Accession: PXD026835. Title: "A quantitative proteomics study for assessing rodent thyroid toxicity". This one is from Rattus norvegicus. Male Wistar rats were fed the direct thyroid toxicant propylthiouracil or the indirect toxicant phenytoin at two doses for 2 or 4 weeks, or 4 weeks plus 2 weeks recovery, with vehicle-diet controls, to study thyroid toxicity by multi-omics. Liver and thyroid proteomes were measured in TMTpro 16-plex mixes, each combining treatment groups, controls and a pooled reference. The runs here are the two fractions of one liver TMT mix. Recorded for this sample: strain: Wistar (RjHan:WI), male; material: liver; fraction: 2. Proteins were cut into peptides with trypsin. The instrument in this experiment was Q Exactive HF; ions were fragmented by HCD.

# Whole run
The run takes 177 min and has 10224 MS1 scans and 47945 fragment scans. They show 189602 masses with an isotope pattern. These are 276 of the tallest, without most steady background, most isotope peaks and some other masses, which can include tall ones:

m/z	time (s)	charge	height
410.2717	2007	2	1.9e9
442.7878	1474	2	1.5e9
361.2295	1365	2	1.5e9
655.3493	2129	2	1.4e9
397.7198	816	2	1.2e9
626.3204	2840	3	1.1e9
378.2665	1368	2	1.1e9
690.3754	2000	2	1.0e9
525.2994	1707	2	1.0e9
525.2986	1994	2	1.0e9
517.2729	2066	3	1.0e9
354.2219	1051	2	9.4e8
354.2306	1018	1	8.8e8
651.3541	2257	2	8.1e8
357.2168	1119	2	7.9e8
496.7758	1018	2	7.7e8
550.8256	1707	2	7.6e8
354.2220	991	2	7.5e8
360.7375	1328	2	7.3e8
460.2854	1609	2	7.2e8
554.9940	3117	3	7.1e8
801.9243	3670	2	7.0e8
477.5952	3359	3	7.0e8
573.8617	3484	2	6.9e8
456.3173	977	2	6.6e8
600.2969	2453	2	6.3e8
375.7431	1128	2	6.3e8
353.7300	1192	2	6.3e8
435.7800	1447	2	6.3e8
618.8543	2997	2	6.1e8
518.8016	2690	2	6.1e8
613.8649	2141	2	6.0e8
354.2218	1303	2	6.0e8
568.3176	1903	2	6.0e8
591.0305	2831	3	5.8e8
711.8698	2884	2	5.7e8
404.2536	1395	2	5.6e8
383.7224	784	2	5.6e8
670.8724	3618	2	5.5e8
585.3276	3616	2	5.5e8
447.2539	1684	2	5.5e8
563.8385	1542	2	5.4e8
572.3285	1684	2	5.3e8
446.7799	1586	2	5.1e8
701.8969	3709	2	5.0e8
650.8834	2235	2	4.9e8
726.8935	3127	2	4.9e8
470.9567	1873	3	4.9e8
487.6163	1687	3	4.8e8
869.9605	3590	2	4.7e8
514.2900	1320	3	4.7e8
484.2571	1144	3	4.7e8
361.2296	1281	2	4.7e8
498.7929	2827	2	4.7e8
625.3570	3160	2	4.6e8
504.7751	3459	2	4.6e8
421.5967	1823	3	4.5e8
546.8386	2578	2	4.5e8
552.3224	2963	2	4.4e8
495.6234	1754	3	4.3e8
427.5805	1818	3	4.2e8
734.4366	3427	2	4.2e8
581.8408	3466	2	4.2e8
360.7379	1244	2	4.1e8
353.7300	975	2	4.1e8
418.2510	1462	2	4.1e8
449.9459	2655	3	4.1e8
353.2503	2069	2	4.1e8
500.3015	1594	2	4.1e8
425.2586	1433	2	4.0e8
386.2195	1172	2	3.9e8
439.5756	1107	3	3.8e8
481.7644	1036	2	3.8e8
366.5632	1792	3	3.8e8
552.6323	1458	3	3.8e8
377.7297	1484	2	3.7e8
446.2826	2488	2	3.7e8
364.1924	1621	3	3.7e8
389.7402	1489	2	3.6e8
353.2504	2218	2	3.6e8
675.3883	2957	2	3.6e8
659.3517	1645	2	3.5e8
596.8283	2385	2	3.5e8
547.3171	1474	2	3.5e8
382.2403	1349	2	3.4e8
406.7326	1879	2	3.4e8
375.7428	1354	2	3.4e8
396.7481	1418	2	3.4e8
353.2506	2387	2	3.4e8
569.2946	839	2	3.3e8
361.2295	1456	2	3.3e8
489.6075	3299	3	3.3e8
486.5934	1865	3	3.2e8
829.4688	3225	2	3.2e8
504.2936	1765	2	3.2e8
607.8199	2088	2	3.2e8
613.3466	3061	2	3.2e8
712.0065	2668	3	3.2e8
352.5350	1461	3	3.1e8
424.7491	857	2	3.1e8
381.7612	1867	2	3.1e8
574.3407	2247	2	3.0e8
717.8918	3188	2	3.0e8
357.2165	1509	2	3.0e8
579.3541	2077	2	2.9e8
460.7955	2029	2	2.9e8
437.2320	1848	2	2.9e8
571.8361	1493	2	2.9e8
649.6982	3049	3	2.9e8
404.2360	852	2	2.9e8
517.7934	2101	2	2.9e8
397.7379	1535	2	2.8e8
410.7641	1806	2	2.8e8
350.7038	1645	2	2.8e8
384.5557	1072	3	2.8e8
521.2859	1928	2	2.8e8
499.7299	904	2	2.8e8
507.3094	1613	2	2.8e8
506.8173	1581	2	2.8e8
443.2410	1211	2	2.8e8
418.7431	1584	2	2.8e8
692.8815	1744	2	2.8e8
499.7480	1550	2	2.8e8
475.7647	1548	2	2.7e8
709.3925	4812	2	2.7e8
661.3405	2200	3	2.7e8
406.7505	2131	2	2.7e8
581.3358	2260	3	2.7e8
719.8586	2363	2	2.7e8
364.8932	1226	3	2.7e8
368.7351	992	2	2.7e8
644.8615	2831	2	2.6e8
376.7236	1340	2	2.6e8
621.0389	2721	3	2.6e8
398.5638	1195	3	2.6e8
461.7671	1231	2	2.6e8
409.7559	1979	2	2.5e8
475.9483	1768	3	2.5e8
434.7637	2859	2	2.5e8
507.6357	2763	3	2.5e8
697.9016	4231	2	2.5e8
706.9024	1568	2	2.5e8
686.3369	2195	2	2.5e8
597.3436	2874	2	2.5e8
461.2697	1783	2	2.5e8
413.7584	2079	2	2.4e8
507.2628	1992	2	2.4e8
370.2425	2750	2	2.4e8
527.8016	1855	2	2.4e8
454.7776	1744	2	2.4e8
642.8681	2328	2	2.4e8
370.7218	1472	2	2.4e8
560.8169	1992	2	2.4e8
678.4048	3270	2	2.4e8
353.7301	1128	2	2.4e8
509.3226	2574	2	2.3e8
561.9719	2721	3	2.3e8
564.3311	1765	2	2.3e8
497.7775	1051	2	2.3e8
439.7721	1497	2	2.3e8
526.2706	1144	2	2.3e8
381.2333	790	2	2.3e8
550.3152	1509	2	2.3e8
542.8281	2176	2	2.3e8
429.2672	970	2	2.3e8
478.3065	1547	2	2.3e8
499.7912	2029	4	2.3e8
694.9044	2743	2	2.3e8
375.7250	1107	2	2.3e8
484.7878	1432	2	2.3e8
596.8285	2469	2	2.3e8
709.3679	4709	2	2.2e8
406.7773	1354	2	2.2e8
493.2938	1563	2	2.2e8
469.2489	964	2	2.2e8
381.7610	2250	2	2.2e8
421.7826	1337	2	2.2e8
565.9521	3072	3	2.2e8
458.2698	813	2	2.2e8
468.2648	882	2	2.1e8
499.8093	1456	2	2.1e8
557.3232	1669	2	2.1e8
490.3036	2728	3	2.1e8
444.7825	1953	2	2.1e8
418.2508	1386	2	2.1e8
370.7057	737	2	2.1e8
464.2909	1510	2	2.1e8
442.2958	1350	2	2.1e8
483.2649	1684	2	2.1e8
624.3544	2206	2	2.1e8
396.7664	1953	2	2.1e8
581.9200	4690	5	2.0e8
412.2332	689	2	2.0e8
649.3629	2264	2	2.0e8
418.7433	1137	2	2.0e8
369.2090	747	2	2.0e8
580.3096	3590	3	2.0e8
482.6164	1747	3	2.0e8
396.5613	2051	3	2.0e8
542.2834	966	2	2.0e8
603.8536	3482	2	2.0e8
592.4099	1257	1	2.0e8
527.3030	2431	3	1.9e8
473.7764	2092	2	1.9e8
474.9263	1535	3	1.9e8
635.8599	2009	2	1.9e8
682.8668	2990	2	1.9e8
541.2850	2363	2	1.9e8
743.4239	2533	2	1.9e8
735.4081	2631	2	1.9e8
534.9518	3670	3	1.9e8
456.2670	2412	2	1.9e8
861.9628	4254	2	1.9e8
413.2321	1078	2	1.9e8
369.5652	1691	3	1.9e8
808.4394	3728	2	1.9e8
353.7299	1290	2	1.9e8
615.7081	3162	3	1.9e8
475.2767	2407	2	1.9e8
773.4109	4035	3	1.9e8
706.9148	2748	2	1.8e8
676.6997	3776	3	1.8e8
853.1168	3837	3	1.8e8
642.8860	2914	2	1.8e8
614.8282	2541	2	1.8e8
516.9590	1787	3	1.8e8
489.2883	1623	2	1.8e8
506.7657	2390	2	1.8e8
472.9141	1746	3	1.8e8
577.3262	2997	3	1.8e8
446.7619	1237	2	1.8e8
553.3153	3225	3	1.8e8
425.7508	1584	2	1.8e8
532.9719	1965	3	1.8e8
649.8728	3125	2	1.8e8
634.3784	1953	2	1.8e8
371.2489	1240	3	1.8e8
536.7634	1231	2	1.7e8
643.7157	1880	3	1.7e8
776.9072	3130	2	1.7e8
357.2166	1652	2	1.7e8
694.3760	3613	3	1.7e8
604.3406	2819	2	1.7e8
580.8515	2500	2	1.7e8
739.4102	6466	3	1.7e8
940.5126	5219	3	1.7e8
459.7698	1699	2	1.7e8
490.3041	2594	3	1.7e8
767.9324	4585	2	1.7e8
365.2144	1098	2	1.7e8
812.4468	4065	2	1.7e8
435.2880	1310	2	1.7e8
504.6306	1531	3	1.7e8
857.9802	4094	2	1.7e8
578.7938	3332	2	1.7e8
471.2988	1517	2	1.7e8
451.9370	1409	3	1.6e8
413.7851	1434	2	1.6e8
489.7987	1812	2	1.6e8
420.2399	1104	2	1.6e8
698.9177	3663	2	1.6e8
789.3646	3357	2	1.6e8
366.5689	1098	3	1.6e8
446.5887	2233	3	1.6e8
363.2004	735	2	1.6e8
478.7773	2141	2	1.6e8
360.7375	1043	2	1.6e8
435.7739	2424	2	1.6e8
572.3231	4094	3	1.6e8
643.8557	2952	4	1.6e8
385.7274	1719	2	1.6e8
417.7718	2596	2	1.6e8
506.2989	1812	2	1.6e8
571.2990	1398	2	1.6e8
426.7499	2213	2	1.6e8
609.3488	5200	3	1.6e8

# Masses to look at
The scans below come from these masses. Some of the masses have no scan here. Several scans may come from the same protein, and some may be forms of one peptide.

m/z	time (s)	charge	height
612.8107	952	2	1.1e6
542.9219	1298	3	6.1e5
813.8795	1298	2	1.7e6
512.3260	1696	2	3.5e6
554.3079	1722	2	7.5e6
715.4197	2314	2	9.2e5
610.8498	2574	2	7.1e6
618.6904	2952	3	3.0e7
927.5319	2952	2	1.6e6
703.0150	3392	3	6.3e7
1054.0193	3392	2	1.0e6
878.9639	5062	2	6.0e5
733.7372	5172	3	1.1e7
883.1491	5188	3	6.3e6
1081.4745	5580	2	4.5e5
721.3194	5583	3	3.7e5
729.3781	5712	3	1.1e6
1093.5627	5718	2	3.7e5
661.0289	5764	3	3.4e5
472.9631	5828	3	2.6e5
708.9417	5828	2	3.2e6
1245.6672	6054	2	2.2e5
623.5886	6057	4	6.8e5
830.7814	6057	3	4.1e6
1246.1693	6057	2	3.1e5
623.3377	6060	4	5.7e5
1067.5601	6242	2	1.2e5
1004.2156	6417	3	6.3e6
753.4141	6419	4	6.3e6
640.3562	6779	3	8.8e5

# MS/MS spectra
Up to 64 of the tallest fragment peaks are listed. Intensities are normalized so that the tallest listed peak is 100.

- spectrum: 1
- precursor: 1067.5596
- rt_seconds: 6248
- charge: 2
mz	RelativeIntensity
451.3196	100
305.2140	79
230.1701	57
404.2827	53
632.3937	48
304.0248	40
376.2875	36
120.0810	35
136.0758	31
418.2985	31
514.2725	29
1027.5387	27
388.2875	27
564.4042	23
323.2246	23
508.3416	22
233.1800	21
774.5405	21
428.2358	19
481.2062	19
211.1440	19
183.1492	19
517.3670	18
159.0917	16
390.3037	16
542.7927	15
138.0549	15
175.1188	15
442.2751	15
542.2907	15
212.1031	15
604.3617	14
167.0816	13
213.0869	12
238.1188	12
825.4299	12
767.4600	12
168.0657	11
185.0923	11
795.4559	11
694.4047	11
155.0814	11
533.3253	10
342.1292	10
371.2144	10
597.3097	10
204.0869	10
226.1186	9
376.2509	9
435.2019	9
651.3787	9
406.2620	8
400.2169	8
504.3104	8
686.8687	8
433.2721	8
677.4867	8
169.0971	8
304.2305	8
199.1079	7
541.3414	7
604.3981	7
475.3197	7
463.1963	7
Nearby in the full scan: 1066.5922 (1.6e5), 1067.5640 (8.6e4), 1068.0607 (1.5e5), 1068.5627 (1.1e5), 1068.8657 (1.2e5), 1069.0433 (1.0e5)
Candidates, best first: {"(tmtpro)-VLDYWAQMEGEGK(tmtpro)": 0.99}
From: medium-chain acyl-CoA ligase (Acsm1, B5DFA3)
Interpreted peaks:
451.3196 y1
305.2140 cleaved tag
404.2827 b1
632.3937 b3
376.2875 a1
136.0758 imm(Y)
508.3416 y2
517.3670 b2
159.0917 imm(W)
767.4600 a4
795.4559 b4
694.4047 y4
604.3981 a3

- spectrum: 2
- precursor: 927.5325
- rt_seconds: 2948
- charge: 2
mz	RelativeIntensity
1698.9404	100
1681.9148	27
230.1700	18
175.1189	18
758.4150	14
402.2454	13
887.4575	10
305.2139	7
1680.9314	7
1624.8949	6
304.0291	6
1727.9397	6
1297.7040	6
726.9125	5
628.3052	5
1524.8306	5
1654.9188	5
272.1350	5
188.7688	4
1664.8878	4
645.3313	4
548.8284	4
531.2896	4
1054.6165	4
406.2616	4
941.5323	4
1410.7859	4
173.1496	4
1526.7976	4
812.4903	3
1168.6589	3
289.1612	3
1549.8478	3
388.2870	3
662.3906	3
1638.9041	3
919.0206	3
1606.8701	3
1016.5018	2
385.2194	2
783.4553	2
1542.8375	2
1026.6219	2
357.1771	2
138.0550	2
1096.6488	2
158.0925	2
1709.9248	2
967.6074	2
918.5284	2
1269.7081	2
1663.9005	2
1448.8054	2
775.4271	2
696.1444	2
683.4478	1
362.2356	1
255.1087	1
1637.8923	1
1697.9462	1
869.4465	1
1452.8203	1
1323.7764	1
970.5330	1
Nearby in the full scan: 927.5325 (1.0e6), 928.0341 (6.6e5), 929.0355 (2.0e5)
Candidates, best first: {"(tmtpro)-TK(tmtpro)EEINELNR": 0.99}
Interpreted peaks:
175.1189 y1
758.4150 y6
402.2454 y3
887.4575 y7
305.2139 cleaved tag
726.9125 b7^2
628.3052 y5-17
272.1350 y2-17
645.3313 y5
531.2896 y4
406.2616 b1
289.1612 y2
662.3906 b6^2
919.0206 precursor-17^2
1016.5018 y8
385.2194 y3-17
783.4553 b8^2
357.1771 int EIN
1096.6488 b4
158.0925 y1-17
967.6074 b3
918.5284 precursor-18^2
1448.8054 y9
869.4465 y7-18
1452.8203 b7
1323.7764 b6

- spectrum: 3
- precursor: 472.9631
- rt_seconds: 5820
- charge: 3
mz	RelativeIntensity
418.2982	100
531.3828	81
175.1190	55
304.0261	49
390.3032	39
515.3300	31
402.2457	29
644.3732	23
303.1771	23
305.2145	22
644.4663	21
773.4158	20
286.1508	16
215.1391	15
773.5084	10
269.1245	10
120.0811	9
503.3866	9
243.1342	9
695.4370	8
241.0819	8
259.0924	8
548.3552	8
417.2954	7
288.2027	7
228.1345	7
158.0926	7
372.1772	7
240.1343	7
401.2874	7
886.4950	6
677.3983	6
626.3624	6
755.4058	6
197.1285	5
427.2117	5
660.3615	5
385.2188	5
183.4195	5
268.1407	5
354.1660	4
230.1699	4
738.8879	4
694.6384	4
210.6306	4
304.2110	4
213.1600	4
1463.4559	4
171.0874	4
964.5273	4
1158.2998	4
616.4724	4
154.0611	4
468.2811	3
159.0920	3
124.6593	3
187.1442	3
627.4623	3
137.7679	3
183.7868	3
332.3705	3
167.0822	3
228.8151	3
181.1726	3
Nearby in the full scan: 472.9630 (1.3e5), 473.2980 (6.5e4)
Candidates, best first: {"(tmtpro)-ILLEELVQR": 0.99}
From: RCG54731 (rCG_54731, A6KU28)
Interpreted peaks:
418.2982 b1
531.3828 b2
175.1190 y1
390.3032 a1
515.3300 y4
402.2457 y3
644.3732 y5
303.1771 y2
305.2145 cleaved tag
644.4663 b3
773.4158 y6
286.1508 y2-17
215.1391 int LE-28
773.5084 b4
503.3866 a2
243.1342 int LE
241.0819 int EE-18
259.0924 int EE
228.1345 int VQ
158.0926 y1-17
372.1772 int LEE
886.4950 y7
626.3624 y5-18
755.4058 y6-18
385.2188 y3-17
354.1660 int LEE-18
213.1600 int LV
616.4724 a3

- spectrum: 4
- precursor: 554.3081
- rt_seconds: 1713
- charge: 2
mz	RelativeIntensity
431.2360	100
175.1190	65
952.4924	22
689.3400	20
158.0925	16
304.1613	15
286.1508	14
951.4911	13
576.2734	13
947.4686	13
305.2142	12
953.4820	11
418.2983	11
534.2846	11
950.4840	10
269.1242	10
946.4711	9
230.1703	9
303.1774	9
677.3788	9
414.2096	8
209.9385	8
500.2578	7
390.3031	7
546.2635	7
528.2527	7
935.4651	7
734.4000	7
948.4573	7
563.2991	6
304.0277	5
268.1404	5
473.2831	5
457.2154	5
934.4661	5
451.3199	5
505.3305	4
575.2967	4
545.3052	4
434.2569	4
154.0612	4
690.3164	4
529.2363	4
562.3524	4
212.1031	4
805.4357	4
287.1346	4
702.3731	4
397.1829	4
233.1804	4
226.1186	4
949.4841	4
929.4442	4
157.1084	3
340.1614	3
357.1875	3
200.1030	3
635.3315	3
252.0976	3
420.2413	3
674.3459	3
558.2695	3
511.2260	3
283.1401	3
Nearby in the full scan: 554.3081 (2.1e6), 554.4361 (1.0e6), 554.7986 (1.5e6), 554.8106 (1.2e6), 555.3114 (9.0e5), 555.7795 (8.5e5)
Candidates, best first: {"(tmtpro)-ISGDGAQR": 0.99}
From: medium-chain acyl-CoA ligase (Acsm1, B5DFA3)
Interpreted peaks:
431.2360 y4
175.1190 y1
158.0925 y1-17
286.1508 y2-17
305.2142 cleaved tag
418.2983 b1
303.1774 y2
677.3788 b4
414.2096 y4-17
390.3031 a1
546.2635 y5
528.2527 y5-18
734.4000 b5
505.3305 b2
545.3052 precursor-18^2
690.3164 y7
529.2363 y5-17
562.3524 b3
805.4357 b6
157.1084 y1-18
357.1875 y3-17
200.1030 int AQ

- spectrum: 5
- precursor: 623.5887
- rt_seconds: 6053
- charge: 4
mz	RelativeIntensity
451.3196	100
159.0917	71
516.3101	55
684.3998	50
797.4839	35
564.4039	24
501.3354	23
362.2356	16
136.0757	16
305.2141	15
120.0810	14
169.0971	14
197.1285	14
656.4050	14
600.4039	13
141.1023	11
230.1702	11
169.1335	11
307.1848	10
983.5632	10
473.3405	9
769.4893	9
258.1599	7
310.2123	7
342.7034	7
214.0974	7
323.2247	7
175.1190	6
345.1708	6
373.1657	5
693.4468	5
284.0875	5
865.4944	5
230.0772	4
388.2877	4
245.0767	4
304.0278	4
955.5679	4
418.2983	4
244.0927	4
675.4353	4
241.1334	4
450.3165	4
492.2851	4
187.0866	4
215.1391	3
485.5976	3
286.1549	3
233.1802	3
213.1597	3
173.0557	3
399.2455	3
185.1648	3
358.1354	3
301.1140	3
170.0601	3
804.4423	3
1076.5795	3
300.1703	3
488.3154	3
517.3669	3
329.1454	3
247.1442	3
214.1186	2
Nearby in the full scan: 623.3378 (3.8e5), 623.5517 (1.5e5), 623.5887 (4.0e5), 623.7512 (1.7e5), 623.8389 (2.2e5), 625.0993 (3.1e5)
Candidates, best first: {"(tmtpro)-GPGPALWWVNDQGDEIK(tmtpro) via the M+1 peak": 0.99}
From: medium-chain acyl-CoA ligase (Acsm1, B5DFA3)
Interpreted peaks:
451.3196 y1
159.0917 imm(W)
516.3101 b3
684.3998 b5
797.4839 b6
564.4039 y2
362.2356 b1
305.2141 cleaved tag
169.0971 int PA
656.4050 a5
141.1023 int PA-28
983.5632 b7
769.4893 a6
258.1599 int WV-28
345.1708 int WW-28
373.1657 int WW
693.4468 y3
865.4944 y5
230.0772 int ND
245.0767 int DE
955.5679 a7
244.0927 int DQ
675.4353 y3-18
286.1549 int WV
173.0557 int GD
358.1354 int NDQ
301.1140 int DQG
300.1703 int LW
488.3154 a3
329.1454 int VND
214.1186 int VN

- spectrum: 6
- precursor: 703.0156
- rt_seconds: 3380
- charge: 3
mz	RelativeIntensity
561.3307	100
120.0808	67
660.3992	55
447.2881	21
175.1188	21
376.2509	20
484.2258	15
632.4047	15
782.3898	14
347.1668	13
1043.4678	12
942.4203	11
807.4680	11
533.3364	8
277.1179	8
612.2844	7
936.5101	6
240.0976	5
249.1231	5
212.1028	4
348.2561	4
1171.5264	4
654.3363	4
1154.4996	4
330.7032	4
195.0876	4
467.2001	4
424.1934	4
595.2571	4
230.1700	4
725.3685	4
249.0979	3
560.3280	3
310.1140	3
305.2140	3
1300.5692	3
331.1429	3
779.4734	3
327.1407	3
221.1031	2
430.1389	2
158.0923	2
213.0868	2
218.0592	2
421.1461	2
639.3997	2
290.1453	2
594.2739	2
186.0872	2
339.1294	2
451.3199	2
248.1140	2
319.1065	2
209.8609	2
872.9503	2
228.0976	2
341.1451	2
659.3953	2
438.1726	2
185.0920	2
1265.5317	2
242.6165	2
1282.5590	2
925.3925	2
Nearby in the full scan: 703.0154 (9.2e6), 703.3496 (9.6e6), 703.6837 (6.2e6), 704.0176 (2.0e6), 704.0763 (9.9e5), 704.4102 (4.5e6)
Candidates, best first: {"(tmtpro)-AANVFEQTC(cam)GLQHGDR": 0.99}
From: medium-chain acyl-CoA ligase (Acsm1, B5DFA3)
Interpreted peaks:
561.3307 b3
120.0808 imm(F)
660.3992 b4
447.2881 b2
175.1188 y1
376.2509 b1
484.2258 y4
632.4047 a4
782.3898 y7
347.1668 y3
1043.4678 y9
942.4203 y8
807.4680 b5
533.3364 a3
277.1179 int FE
612.2844 y5
936.5101 b6
249.1231 int FE-28
348.2561 a1
1171.5264 y10
1154.4996 y10-17
195.0876 int HG
467.2001 y4-17
595.2571 y5-17
725.3685 y6
310.1140 int HGD
305.2140 cleaved tag
1300.5692 y11
331.1429 int C(cam)GL
779.4734 a5
158.0923 y1-17
218.0592 int C(cam)G
290.1453 y2
594.2739 y5-18
186.0872 int AN
319.1065 int TC(cam)G
438.1726 int QHGD
242.6165 y4^2
1282.5590 y11-18
925.3925 y8-17

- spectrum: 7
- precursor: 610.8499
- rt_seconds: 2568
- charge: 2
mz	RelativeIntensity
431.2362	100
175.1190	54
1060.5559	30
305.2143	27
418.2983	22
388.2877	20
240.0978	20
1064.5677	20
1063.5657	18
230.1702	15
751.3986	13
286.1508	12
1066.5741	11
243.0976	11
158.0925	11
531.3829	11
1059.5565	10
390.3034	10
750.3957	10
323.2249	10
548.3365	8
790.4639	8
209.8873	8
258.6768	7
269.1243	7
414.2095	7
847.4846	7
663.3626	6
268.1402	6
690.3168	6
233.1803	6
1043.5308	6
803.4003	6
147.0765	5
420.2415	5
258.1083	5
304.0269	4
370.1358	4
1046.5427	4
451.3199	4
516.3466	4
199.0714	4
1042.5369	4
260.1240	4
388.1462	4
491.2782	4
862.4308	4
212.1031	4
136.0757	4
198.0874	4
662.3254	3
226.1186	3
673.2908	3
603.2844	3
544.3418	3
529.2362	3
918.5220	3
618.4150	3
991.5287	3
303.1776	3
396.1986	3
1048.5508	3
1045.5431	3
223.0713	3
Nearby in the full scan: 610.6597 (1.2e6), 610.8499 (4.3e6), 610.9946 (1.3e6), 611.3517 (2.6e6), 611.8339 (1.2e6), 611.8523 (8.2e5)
Against scan 4, this peptide measures about 113.08 Da heavier. Shared peaks include scan 4's b1, y1, y2, y4 and y7. Shifted by that mass: that scan's b2 to 618.4150 (b3 here), b4 to 790.4639 (b5 here), b5 to 847.4846 (b6 here), b6 to 918.5220 (b7 here).
Candidates, best first: {"(tmtpro)-LISGDGAQR": 0.99}
From: medium-chain acyl-CoA ligase (Acsm1, B5DFA3)
Interpreted peaks:
431.2362 y4
175.1190 y1
305.2143 cleaved tag
418.2983 b1
286.1508 y2-17
158.0925 y1-17
531.3829 b2
390.3034 a1
790.4639 b5
414.2095 y4-17
847.4846 b6
690.3168 y7
803.4003 y8
673.2908 y7-17
603.2844 y6
529.2362 y5-17
918.5220 b7
618.4150 b3
303.1776 y2

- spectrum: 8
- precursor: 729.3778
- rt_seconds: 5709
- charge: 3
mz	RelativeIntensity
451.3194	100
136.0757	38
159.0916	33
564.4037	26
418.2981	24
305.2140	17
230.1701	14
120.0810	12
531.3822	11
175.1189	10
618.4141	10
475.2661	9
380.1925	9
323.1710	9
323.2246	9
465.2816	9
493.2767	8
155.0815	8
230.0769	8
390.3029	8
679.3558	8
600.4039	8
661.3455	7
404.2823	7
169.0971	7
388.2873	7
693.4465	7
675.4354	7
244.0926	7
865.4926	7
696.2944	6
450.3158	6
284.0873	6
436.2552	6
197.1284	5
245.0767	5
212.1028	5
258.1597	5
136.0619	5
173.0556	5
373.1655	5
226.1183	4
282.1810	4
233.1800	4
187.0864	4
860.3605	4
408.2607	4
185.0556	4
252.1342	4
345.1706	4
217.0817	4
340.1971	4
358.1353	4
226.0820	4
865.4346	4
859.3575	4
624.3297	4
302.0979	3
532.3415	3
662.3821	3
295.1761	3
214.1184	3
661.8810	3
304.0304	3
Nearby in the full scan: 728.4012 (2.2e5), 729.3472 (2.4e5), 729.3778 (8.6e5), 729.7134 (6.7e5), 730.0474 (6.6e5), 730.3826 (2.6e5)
Candidates, best first: {"GPGPALWWVNDQGDEIK(tmtpro)": 0.99}
From: medium-chain acyl-CoA ligase (Acsm1, B5DFA3)
Interpreted peaks:
451.3194 y1
159.0916 imm(W)
564.4037 y2
305.2140 cleaved tag
475.2661 b6-18
380.1925 b5
323.1710 int PGPA
465.2816 a6
493.2767 b6
155.0815 b2
230.0769 int ND
679.3558 b7
661.3455 y9^2
169.0971 int PA
693.4465 y3
675.4354 y3-18
244.0926 int DQ
865.4926 y5
284.0873 int GDE-18
436.2552 int PGPAL
245.0767 int DE
212.1028 b3
173.0556 int GD
373.1655 int WW
226.1183 int GPA
282.1810 int PAL
252.1342 int PGP
345.1706 int WW-28
217.0817 int DE-28
358.1353 int NDQ
865.4346 b8
302.0979 int GDE
214.1184 int VN

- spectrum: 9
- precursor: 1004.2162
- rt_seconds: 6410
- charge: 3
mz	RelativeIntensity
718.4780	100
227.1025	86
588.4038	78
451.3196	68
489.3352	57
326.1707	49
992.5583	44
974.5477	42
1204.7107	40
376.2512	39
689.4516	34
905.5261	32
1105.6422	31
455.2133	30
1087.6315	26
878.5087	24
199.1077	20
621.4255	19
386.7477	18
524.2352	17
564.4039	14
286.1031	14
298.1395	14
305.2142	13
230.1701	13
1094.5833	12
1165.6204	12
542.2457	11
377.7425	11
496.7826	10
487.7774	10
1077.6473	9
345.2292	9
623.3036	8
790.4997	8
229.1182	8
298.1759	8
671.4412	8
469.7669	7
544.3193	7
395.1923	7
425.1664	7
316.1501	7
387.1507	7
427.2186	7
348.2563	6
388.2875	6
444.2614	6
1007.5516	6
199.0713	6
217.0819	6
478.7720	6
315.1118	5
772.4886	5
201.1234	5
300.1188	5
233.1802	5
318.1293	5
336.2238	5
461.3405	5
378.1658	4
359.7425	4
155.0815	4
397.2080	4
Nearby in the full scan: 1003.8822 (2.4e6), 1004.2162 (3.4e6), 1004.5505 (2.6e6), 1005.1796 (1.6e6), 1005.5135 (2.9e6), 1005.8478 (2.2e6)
Candidates, best first: {"(tmtpro)-AIVTTDSLVPEVESVASEC(cam)PGLK(tmtpro) via the M+1 peak": 0.99}
From: medium-chain acyl-CoA ligase (Acsm1, B5DFA3)
Interpreted peaks:
718.4780 y4
227.1025 int PE
588.4038 b3
451.3196 y1
489.3352 b2
326.1707 int VPE
992.5583 b7
974.5477 b7-18
1204.7107 b9
376.2512 b1
689.4516 b4
905.5261 b6
1105.6422 b8
455.2133 int PEVE
1087.6315 b8-18
878.5087 y5
199.1077 int PE-28
621.4255 y3
564.4039 y2
298.1395 int DSL-18
305.2142 cleaved tag
1094.5833 y7
1165.6204 y8
542.2457 int PEVES
1077.6473 a8
790.4997 b5
229.1182 int EV
671.4412 b4-18
316.1501 int DSL
348.2563 a1
1007.5516 y6
199.0713 int TD-18
217.0819 int TD
315.1118 int C(cam)PG
772.4886 b5-18
201.1234 int VT
300.1188 int TTD-18
318.1293 int TTD
461.3405 a2
359.7425 y4^2
155.0815 int PG

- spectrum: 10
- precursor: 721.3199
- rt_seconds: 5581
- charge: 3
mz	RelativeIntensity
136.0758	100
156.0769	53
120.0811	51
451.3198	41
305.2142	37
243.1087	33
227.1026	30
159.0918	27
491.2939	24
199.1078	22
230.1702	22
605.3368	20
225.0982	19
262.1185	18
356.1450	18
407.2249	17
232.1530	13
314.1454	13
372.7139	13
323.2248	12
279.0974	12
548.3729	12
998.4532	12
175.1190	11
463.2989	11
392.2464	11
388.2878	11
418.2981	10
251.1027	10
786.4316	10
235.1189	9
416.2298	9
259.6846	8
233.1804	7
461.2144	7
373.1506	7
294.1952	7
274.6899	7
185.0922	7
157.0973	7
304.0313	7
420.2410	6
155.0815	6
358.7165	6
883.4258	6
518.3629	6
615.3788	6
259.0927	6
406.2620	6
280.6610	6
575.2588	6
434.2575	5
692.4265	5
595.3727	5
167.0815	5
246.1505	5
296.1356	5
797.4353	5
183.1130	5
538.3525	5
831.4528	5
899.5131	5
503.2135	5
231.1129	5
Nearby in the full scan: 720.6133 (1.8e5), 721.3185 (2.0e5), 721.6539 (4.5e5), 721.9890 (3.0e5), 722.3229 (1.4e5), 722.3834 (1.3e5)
Candidates, best first: {"(tmtpro)-WNDYDSPEEFNFASH": 0.99}
From: medium-chain acyl-CoA ligase (Acsm1, B5DFA3)
Interpreted peaks:
136.0758 imm(Y)
156.0769 y1
120.0811 imm(F)
305.2142 cleaved tag
243.1087 y2
227.1026 int PE
159.0918 imm(W)
491.2939 b1
199.1078 int PE-28
605.3368 b2
225.0982 y2-18
262.1185 int FN
356.1450 int PEE
314.1454 y3
279.0974 int DY
998.4532 b5
463.2989 a1
251.1027 int DY-28
461.2144 y4
185.0922 int SP
157.0973 int SP-28
883.4258 b4
259.0927 int EE
575.2588 y5
167.0815 int SP-18
296.1356 y3-18
503.2135 int PEEF
231.1129 y4^2

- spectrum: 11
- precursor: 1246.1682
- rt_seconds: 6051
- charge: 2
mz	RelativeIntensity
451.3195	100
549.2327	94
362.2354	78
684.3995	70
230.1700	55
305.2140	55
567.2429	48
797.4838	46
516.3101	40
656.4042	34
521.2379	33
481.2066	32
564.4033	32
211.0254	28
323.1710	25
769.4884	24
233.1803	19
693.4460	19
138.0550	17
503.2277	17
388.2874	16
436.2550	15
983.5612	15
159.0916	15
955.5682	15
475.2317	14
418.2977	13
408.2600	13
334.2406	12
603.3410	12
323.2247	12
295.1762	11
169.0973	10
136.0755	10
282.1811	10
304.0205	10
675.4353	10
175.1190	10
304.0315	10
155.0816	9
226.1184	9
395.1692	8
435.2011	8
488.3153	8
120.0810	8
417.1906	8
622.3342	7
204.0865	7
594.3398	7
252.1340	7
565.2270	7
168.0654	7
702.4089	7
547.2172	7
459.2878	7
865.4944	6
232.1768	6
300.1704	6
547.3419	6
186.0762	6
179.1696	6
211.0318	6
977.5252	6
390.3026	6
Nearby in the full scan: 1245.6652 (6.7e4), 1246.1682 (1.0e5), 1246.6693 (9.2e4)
Candidates, best first: {"(tmtpro)-GPGPALWWVNDQGDEIK(tmtpro) via the M+1 peak": 0.98}
From: medium-chain acyl-CoA ligase (Acsm1, B5DFA3)
Interpreted peaks:
451.3195 y1
362.2354 b1
684.3995 b5
305.2140 cleaved tag
797.4838 b6
516.3101 b3
656.4042 a5
564.4033 y2
323.1710 int PGPA
769.4884 a6
693.4460 y3
436.2550 int PGPAL
983.5612 b7
159.0916 imm(W)
955.5682 a7
334.2406 a1
282.1811 int PAL
675.4353 y3-18
226.1184 int GPA
488.3153 a3
622.3342 int PGPALW
252.1340 int PGP
459.2878 b2
865.4944 y5

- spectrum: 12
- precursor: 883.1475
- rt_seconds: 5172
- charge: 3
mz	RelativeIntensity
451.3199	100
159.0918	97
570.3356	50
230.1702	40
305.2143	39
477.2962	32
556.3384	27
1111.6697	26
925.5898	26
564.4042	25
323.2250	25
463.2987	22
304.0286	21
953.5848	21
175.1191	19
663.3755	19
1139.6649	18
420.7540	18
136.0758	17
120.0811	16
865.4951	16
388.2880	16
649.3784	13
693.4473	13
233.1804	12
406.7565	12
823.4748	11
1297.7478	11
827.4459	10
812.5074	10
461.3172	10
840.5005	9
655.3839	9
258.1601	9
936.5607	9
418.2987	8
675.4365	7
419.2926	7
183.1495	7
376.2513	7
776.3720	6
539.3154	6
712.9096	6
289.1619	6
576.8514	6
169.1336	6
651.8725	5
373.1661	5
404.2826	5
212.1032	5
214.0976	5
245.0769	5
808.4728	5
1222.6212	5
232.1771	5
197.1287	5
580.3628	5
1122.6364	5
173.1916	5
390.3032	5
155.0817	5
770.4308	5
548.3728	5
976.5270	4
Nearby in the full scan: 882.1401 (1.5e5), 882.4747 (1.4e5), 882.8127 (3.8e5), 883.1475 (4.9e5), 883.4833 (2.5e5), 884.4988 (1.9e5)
Candidates, best first: {"(tmtpro)-RGPGPALWWVNDQGDEIK(tmtpro) via the M+1 peak": 0.99}
From: medium-chain acyl-CoA ligase (Acsm1, B5DFA3)
Interpreted peaks:
451.3199 y1
159.0918 imm(W)
570.3356 b8^2
305.2143 cleaved tag
477.2962 b7^2
1111.6697 a8
925.5898 a7
564.4042 y2
953.5848 b7
663.3755 b9^2
1139.6649 b8
420.7540 b6^2
865.4951 y5
693.4473 y3
823.4748 b6-17
827.4459 b12^2
812.5074 a6
461.3172 b1
840.5005 b6
655.3839 b4-17
936.5607 b7-17
675.4365 y3-18
712.9096 b10^2
373.1661 int WW
212.1032 int GPG
245.0769 int DE
808.4728 y4
1222.6212 y8
1122.6364 b8-17
155.0817 int GP
976.5270 y6-17

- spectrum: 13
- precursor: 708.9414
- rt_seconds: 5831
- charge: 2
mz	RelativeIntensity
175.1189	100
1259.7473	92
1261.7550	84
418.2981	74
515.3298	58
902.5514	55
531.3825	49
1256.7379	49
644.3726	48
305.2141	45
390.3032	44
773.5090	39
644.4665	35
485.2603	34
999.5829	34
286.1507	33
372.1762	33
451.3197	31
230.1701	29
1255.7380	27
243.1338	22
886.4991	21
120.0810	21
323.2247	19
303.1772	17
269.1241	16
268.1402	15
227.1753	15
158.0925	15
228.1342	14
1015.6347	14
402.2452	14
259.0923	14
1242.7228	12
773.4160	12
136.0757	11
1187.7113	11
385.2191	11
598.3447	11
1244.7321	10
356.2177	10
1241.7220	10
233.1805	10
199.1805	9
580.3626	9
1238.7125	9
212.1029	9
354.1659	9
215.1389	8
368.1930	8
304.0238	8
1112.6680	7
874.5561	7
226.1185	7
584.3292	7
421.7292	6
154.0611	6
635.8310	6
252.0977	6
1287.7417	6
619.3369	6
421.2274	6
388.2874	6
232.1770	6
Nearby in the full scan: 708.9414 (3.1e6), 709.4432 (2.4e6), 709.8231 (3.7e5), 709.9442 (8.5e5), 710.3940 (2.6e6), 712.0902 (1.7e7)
The same neutral mass as scan 3, in a different charge state and at about the same time. Recurring here: that scan's b4, y1, y2, y3, y4, y5, y6 and y7.
Candidates, best first: {"(tmtpro)-ILLEELVQR": 0.99}
From: RCG54731 (rCG_54731, A6KU28)
Interpreted peaks:
175.1189 y1
418.2981 b1
515.3298 y4
902.5514 b5
531.3825 b2
644.3726 y5
305.2141 cleaved tag
390.3032 a1
773.5090 b4
644.4665 b3
485.2603 int LLEE
999.5829 y8
286.1507 y2-17
372.1762 int LEE
243.1338 int LE
886.4991 y7
303.1772 y2
227.1753 int LL
158.0925 y1-17
228.1342 int VQ
1015.6347 b6
402.2452 y3
259.0923 int EE
773.4160 y6
385.2191 y3-17
356.2177 int LLE
199.1805 int LL-28
354.1659 int LEE-18
215.1389 int LE-28
874.5561 a5

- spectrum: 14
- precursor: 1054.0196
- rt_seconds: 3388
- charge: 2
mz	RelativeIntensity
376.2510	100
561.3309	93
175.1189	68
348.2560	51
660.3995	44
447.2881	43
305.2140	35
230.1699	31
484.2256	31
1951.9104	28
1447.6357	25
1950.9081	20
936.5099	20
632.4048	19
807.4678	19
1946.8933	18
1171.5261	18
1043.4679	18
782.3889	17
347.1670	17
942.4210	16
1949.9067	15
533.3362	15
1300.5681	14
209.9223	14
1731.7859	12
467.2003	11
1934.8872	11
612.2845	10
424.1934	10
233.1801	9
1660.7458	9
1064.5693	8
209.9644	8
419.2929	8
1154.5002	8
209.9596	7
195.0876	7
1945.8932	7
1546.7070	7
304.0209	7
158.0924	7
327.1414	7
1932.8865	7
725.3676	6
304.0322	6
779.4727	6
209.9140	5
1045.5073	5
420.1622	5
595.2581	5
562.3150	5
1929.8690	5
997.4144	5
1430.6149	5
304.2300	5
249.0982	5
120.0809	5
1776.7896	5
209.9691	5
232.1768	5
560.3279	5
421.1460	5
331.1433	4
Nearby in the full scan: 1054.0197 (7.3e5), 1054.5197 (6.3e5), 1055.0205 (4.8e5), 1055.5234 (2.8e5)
Same neutral mass as scan 6, at another charge and at about the same time. Recurring here: that scan's y4, y5, y6, y7, y8, y9, y10 and y11.
Candidates, best first: {"(tmtpro)-AANVFEQTC(cam)GLQHGDR": 0.99}
From: medium-chain acyl-CoA ligase (Acsm1, B5DFA3)
Interpreted peaks:
376.2510 b1
561.3309 b3
175.1189 y1
348.2560 a1
660.3995 b4
447.2881 b2
305.2140 cleaved tag
484.2256 y4
1447.6357 y12
936.5099 b6
632.4048 a4
807.4678 b5
1171.5261 y10
1043.4679 y9
782.3889 y7
347.1670 y3
942.4210 y8
533.3362 a3
1300.5681 y11
1731.7859 y15
467.2003 y4-17
612.2845 y5
1660.7458 y14
1064.5693 b7
419.2929 a2
1154.5002 y10-17
195.0876 int HG
1546.7070 y13
158.0924 y1-17
725.3676 y6
779.4727 a5
1045.5073 precursor-17^2
595.2581 y5-17
1430.6149 y12-17
120.0809 imm(F)
331.1433 int C(cam)GL

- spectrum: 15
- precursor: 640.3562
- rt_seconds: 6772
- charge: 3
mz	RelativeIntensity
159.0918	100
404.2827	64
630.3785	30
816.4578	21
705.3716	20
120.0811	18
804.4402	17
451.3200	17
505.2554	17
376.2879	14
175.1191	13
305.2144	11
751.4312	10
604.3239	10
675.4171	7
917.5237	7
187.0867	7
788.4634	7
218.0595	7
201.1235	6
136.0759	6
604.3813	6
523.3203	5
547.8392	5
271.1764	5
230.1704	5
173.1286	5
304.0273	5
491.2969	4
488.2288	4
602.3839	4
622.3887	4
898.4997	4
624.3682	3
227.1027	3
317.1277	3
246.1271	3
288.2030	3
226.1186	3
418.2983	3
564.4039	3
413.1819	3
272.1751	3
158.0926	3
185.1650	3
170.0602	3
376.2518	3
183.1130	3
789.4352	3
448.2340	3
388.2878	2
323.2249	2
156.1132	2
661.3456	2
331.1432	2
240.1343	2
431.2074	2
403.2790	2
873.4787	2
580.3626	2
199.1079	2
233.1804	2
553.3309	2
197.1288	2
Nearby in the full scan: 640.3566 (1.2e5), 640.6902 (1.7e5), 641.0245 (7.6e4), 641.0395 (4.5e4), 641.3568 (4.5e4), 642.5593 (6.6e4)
Candidates, best first: {"(tmtpro)-VPEWWLVTVGC(cam)IR": 0.99}
From: medium-chain acyl-CoA ligase (Acsm1, B5DFA3)
Interpreted peaks:
159.0918 imm(W)
404.2827 b1
630.3785 b3
816.4578 b4
705.3716 y6
804.4402 y7
505.2554 y4
376.2879 a1
175.1191 y1
305.2144 cleaved tag
604.3239 y5
917.5237 y8
788.4634 a4
218.0595 int GC(cam)
201.1235 int VT
271.1764 y2-17
173.1286 int VT-28
488.2288 y4-17
602.3839 a3
227.1027 int PE
317.1277 int VGC(cam)
288.2030 y2
413.1819 int PEW
158.0926 y1-17
183.1130 int VT-18
448.2340 y3
331.1432 int GC(cam)I
431.2074 y3-17
199.1079 int PE-28

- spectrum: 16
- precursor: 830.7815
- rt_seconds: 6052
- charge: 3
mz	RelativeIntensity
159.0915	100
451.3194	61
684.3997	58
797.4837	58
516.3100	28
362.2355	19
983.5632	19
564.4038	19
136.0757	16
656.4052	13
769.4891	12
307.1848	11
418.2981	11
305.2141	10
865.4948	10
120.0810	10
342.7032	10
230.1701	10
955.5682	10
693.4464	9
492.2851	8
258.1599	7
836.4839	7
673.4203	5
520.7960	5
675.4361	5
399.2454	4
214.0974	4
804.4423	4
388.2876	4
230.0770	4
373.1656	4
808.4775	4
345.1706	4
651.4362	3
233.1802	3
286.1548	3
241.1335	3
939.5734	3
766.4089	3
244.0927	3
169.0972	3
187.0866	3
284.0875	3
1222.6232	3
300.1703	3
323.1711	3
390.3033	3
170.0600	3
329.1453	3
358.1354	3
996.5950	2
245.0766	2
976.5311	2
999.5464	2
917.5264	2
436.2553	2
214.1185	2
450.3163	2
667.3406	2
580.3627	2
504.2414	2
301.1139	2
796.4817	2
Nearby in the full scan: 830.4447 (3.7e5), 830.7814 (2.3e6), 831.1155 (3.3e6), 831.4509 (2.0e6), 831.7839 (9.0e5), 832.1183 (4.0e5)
Compared with scan 8, this peptide measures about 304.21 Da heavier. Shared peaks include scan 8's y1, y2, y3 and y5. Shifted by that mass: scan 8's b3 to 516.3100, b5 to 684.3997, b6 to 797.4837, b7 to 983.5632.
Candidates, best first: {"(tmtpro)-GPGPALWWVNDQGDEIK(tmtpro)": 0.99}
From: medium-chain acyl-CoA ligase (Acsm1, B5DFA3)
Interpreted peaks:
159.0915 imm(W)
451.3194 y1
684.3997 b5
797.4837 b6
516.3100 b3
362.2355 b1
983.5632 b7
564.4038 y2
656.4052 a5
769.4891 a6
305.2141 cleaved tag
865.4948 y5
955.5682 a7
693.4464 y3
258.1599 int WV-28
675.4361 y3-18
230.0770 int ND
373.1656 int WW
808.4775 y4
345.1706 int WW-28
286.1548 int WV
244.0927 int DQ
169.0972 int PA
1222.6232 y8
300.1703 int LW
323.1711 int PGPA
329.1453 int VND
358.1354 int NDQ
245.0766 int DE
976.5311 y6-17
436.2553 int PGPAL
214.1185 int VN
301.1139 int DQG

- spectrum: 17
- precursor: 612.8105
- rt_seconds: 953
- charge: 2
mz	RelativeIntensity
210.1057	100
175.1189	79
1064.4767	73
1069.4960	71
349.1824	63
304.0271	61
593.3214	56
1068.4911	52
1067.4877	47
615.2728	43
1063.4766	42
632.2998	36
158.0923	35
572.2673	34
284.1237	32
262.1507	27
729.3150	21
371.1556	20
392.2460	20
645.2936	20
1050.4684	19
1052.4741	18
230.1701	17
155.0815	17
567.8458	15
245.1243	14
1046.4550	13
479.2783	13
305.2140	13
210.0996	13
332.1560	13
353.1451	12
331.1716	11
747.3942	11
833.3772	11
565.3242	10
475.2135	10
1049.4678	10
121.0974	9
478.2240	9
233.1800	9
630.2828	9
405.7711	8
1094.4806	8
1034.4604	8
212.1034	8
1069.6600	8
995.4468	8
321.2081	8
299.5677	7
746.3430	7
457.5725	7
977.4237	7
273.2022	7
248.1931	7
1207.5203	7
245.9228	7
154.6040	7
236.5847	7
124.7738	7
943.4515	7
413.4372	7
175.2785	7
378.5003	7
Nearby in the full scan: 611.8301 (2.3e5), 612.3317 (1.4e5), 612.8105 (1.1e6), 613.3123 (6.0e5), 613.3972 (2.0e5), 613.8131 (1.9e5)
Candidates, best first: {"(tmtpro)-SSNPGESSR": 0.99}
From: Target of rapamycin complex subunit LST8 (Mlst8, Q9Z2K5)
Interpreted peaks:
175.1189 y1
349.1824 y3
593.3214 b3
615.2728 y6-17
632.2998 y6
158.0923 y1-17
284.1237 int PGE
262.1507 y2
729.3150 y7-17
371.1556 int PGES
392.2460 b1
245.1243 y2-17
479.2783 b2
305.2140 cleaved tag
332.1560 y3-17
331.1716 y3-18
747.3942 b5
833.3772 y8
565.3242 a3
478.2240 y4
746.3430 y7

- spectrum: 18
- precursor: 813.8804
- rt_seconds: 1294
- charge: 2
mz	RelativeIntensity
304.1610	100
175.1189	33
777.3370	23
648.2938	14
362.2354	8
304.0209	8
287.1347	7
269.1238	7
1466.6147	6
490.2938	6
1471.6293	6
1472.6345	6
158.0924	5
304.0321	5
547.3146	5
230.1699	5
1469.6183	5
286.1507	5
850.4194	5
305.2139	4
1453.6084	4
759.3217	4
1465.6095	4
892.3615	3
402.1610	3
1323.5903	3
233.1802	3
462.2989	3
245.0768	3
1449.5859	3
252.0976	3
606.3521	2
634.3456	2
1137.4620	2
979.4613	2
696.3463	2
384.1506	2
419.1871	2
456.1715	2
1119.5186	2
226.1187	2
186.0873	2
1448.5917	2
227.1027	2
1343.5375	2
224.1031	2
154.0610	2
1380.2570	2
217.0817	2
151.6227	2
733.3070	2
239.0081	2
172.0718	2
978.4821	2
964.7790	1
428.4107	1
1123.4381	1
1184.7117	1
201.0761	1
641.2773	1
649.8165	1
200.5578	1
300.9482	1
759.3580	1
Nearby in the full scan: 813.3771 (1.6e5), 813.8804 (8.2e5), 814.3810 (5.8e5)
Candidates, best first: {"(tmtpro)-GQGSTDEGTADER": 0.99}
From: Lysosome membrane protein 2 (Scarb2, P27615)
Interpreted peaks:
304.1610 y2
175.1189 y1
777.3370 y7
648.2938 y6
362.2354 b1
287.1347 y2-17
490.2938 b2
158.0924 y1-17
547.3146 b3
286.1507 y2-18
850.4194 b6
305.2139 cleaved tag
759.3217 y7-18
892.3615 y8
402.1610 y3-17
1323.5903 b11
462.2989 a2
245.0768 int DE
606.3521 a4
634.3456 b4
1137.4620 y11
979.4613 b7
419.1871 y3
1119.5186 b9-18
186.0873 int QG
217.0817 int TD

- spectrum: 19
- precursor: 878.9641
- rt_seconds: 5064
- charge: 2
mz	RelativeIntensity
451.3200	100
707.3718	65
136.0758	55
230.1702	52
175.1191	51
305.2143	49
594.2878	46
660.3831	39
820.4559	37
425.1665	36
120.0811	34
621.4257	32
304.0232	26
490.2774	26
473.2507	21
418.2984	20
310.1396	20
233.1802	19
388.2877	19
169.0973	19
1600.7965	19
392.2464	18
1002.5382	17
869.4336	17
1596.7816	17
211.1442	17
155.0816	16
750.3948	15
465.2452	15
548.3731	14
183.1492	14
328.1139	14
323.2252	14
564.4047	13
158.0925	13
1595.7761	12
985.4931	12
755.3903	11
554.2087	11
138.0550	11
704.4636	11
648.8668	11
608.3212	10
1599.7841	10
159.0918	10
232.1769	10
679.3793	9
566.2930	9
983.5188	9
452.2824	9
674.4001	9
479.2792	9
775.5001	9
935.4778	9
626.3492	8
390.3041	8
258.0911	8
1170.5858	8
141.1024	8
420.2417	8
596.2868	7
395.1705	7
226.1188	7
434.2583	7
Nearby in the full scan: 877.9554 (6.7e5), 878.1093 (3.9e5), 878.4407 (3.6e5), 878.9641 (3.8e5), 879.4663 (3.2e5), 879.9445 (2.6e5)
Candidates, best first: {"(tmtpro)-SSFENVEGLPAFR": 0.99}
From: Lysosome membrane protein 2 (Scarb2, P27615)
Interpreted peaks:
175.1191 y1
305.2143 cleaved tag
660.3831 y6
120.0811 imm(F)
490.2774 y4
473.2507 y4-17
392.2464 b1
1002.5382 y9
869.4336 b5
158.0925 y1-17
755.3903 b4
566.2930 y10^2
479.2792 b2
626.3492 b3

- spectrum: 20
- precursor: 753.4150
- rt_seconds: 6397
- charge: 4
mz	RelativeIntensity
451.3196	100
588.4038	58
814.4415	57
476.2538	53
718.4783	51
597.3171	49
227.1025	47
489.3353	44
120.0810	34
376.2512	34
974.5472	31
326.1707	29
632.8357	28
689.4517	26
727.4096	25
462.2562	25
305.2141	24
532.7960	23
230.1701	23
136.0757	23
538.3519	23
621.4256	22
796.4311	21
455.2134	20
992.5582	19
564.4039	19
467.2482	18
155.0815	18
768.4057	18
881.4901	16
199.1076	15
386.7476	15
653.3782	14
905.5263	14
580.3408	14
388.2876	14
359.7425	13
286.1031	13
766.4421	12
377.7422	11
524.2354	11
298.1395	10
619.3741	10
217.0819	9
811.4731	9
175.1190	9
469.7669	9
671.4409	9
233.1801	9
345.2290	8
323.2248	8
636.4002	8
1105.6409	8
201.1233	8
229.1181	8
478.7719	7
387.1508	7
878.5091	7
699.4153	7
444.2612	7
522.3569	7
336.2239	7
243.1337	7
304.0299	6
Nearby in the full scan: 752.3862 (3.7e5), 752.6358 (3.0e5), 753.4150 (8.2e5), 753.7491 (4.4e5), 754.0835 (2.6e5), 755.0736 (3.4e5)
Candidates, best first: {"(tmtpro)-AIVTTDSLVPEVESVASEC(cam)PGLK(tmtpro) via the M+1 peak": 0.99}
From: medium-chain acyl-CoA ligase (Acsm1, B5DFA3)
Interpreted peaks:
451.3196 y1
588.4038 b3
718.4783 y4
489.3353 b2
376.2512 b1
974.5472 b7-18
326.1707 int VPE
689.4517 b4
305.2141 cleaved tag
621.4256 y3
455.2134 int PEVE
992.5582 b7
564.4039 y2
905.5263 b6
359.7425 y4^2
671.4409 b4-18
1105.6409 b8
878.5091 y5

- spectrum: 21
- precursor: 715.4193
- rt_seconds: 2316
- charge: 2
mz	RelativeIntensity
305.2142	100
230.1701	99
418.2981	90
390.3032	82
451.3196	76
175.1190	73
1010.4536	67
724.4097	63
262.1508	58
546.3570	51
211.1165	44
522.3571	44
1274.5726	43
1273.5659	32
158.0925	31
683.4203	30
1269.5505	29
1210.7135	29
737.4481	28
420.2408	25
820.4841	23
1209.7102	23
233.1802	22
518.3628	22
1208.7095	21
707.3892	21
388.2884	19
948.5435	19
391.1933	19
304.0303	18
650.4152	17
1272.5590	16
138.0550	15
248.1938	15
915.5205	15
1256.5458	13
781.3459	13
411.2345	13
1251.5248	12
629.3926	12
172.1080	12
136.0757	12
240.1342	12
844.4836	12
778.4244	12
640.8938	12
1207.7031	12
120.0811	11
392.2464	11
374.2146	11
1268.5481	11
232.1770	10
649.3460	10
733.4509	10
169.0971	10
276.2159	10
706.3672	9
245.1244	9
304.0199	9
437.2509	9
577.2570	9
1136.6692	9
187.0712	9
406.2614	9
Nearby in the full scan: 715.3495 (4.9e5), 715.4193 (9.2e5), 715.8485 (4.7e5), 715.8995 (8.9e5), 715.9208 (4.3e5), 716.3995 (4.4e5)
Candidates, best first: {"(tmtpro)-IQM(ox)SQAK(tmtpro)": 0.99}
From: medium-chain acyl-CoA ligase (Acsm1, B5DFA3)
Interpreted peaks:
305.2142 cleaved tag
418.2981 b1
390.3032 a1
451.3196 y1
546.3570 b2
522.3571 y2
683.4203 precursor-64^2
737.4481 y4
820.4841 y5-64
518.3628 a2
948.5435 y6-64
650.4152 y3
915.5205 b6-64
629.3926 b3-64
844.4836 b5-64

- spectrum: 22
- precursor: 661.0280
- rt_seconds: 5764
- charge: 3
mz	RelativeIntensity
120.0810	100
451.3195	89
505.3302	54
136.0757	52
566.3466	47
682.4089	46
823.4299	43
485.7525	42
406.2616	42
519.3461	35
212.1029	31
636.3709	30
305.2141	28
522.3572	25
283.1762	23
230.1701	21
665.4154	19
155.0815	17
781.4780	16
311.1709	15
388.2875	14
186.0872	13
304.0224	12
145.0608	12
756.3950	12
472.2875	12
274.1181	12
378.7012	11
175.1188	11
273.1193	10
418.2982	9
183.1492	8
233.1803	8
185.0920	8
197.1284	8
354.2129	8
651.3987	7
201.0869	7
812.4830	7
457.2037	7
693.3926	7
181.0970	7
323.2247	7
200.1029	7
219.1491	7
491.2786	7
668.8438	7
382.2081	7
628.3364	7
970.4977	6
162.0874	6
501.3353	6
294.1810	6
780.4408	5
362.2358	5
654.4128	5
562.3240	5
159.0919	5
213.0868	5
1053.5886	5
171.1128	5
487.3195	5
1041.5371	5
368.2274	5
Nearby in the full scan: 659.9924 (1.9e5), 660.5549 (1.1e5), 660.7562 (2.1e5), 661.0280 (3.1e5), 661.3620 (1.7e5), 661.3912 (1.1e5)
Candidates, best first: {"(tmtpro)-GEANFFTSQMIK(tmtpro)": 0.55}
From: Integrator complex subunit 11 (Ints11, Q3MHC2), if the peptide is right
Interpreted peaks:
120.0810 imm(F)
451.3195 y1
823.4299 b5
305.2141 cleaved tag
491.2786 b2
970.4977 b6
362.2358 b1
562.3240 b3

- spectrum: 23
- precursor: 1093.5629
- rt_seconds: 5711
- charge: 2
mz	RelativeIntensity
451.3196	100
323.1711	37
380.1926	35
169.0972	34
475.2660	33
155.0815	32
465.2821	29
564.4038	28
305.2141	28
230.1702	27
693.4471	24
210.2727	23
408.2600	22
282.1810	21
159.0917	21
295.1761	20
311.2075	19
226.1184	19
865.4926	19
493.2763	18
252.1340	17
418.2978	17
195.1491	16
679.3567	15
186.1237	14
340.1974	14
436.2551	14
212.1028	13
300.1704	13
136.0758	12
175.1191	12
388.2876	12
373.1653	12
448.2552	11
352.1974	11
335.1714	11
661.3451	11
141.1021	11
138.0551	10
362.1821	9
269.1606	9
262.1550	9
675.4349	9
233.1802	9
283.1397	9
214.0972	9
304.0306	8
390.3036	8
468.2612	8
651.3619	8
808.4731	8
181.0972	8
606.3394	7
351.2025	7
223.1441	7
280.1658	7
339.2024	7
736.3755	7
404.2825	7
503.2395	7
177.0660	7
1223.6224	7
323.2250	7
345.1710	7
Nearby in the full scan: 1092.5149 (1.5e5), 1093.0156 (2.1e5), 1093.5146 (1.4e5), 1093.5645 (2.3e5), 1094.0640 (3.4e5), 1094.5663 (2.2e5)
The same neutral mass as scan 8, in a different charge state and at about the same time. The peaks in common include scan 8's b5, b6, b7, y1, y2, y3, y5 and y9^2.
Candidates, best first: {"GPGPALWWVNDQGDEIK(tmtpro)": 0.99}
From: medium-chain acyl-CoA ligase (Acsm1, B5DFA3)
Interpreted peaks:
451.3196 y1
323.1711 int PGPA
380.1926 b5
475.2660 b6-18
155.0815 b2
465.2821 a6
564.4038 y2
305.2141 cleaved tag
693.4471 y3
282.1810 int PAL
159.0917 imm(W)
226.1184 int GPA
865.4926 y5
493.2763 b6
252.1340 int PGP
679.3567 b7
436.2551 int PGPAL
212.1028 b3
352.1974 a5
661.3451 y9^2
362.1821 b5-18
675.4349 y3-18
468.2612 int PALW
651.3619 a7
808.4731 y4
339.2024 int GPAL

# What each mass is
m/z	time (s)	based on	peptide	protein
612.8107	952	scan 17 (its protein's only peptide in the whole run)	(tmtpro)-SSNPGESSR	Mlst8 (rests on one peptide)
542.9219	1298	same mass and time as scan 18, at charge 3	(tmtpro)-GQGSTDEGTADER	Scarb2
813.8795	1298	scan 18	(tmtpro)-GQGSTDEGTADER	Scarb2
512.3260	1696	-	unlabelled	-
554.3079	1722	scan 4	(tmtpro)-ISGDGAQR	Acsm1
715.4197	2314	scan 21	(tmtpro)-IQM(ox)SQAK(tmtpro)	Acsm1
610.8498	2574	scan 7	(tmtpro)-LISGDGAQR	Acsm1
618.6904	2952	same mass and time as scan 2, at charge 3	(tmtpro)-TK(tmtpro)EEINELNR	-
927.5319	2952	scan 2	(tmtpro)-TK(tmtpro)EEINELNR	-
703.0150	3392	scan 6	(tmtpro)-AANVFEQTC(cam)GLQHGDR	Acsm1
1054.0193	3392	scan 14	(tmtpro)-AANVFEQTC(cam)GLQHGDR	Acsm1
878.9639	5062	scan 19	(tmtpro)-SSFENVEGLPAFR	Scarb2
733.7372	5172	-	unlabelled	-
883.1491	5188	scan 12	(tmtpro)-RGPGPALWWVNDQGDEIK(tmtpro) via the M+1 peak	Acsm1
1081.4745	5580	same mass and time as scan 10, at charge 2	(tmtpro)-WNDYDSPEEFNFASH	Acsm1
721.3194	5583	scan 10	(tmtpro)-WNDYDSPEEFNFASH	Acsm1
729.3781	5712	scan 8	GPGPALWWVNDQGDEIK(tmtpro)	Acsm1
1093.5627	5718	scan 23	GPGPALWWVNDQGDEIK(tmtpro)	Acsm1
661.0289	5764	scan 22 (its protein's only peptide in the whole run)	(tmtpro)-GEANFFTSQMIK(tmtpro) (uncertain)	Ints11, if the peptide is right (rests on one peptide)
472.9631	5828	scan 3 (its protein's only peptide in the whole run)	(tmtpro)-ILLEELVQR	RCG54731 (A6KU28) (rests on one peptide)
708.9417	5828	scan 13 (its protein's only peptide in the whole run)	(tmtpro)-ILLEELVQR	RCG54731 (A6KU28) (rests on one peptide)
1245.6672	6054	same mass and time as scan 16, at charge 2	(tmtpro)-GPGPALWWVNDQGDEIK(tmtpro)	Acsm1
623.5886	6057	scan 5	(tmtpro)-GPGPALWWVNDQGDEIK(tmtpro) via the M+1 peak	Acsm1
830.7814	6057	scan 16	(tmtpro)-GPGPALWWVNDQGDEIK(tmtpro)	Acsm1
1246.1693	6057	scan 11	(tmtpro)-GPGPALWWVNDQGDEIK(tmtpro) via the M+1 peak	Acsm1
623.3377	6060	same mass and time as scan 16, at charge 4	(tmtpro)-GPGPALWWVNDQGDEIK(tmtpro)	Acsm1
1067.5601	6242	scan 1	(tmtpro)-VLDYWAQMEGEGK(tmtpro)	Acsm1
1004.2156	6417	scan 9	(tmtpro)-AIVTTDSLVPEVESVASEC(cam)PGLK(tmtpro) via the M+1 peak	Acsm1
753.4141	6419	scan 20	(tmtpro)-AIVTTDSLVPEVESVASEC(cam)PGLK(tmtpro) via the M+1 peak	Acsm1
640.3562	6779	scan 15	(tmtpro)-VPEWWLVTVGC(cam)IR	Acsm1

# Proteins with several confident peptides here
- Scans 1, 4, 5, 6, 7, 8, 9, 10, 11, 12, 14, 15, 16, 20, 21 and 23: 10 peptides of medium-chain acyl-CoA ligase (Acsm1, B5DFA3). These scans cover residues 31-85, 98-113, 121-133 and 154-183 of its 577 residues.
- Scans 18 and 19: 2 peptides of Lysosome membrane protein 2 (Scarb2, P27615). These scans cover residues 282-294 and 460-472 of its 478 residues.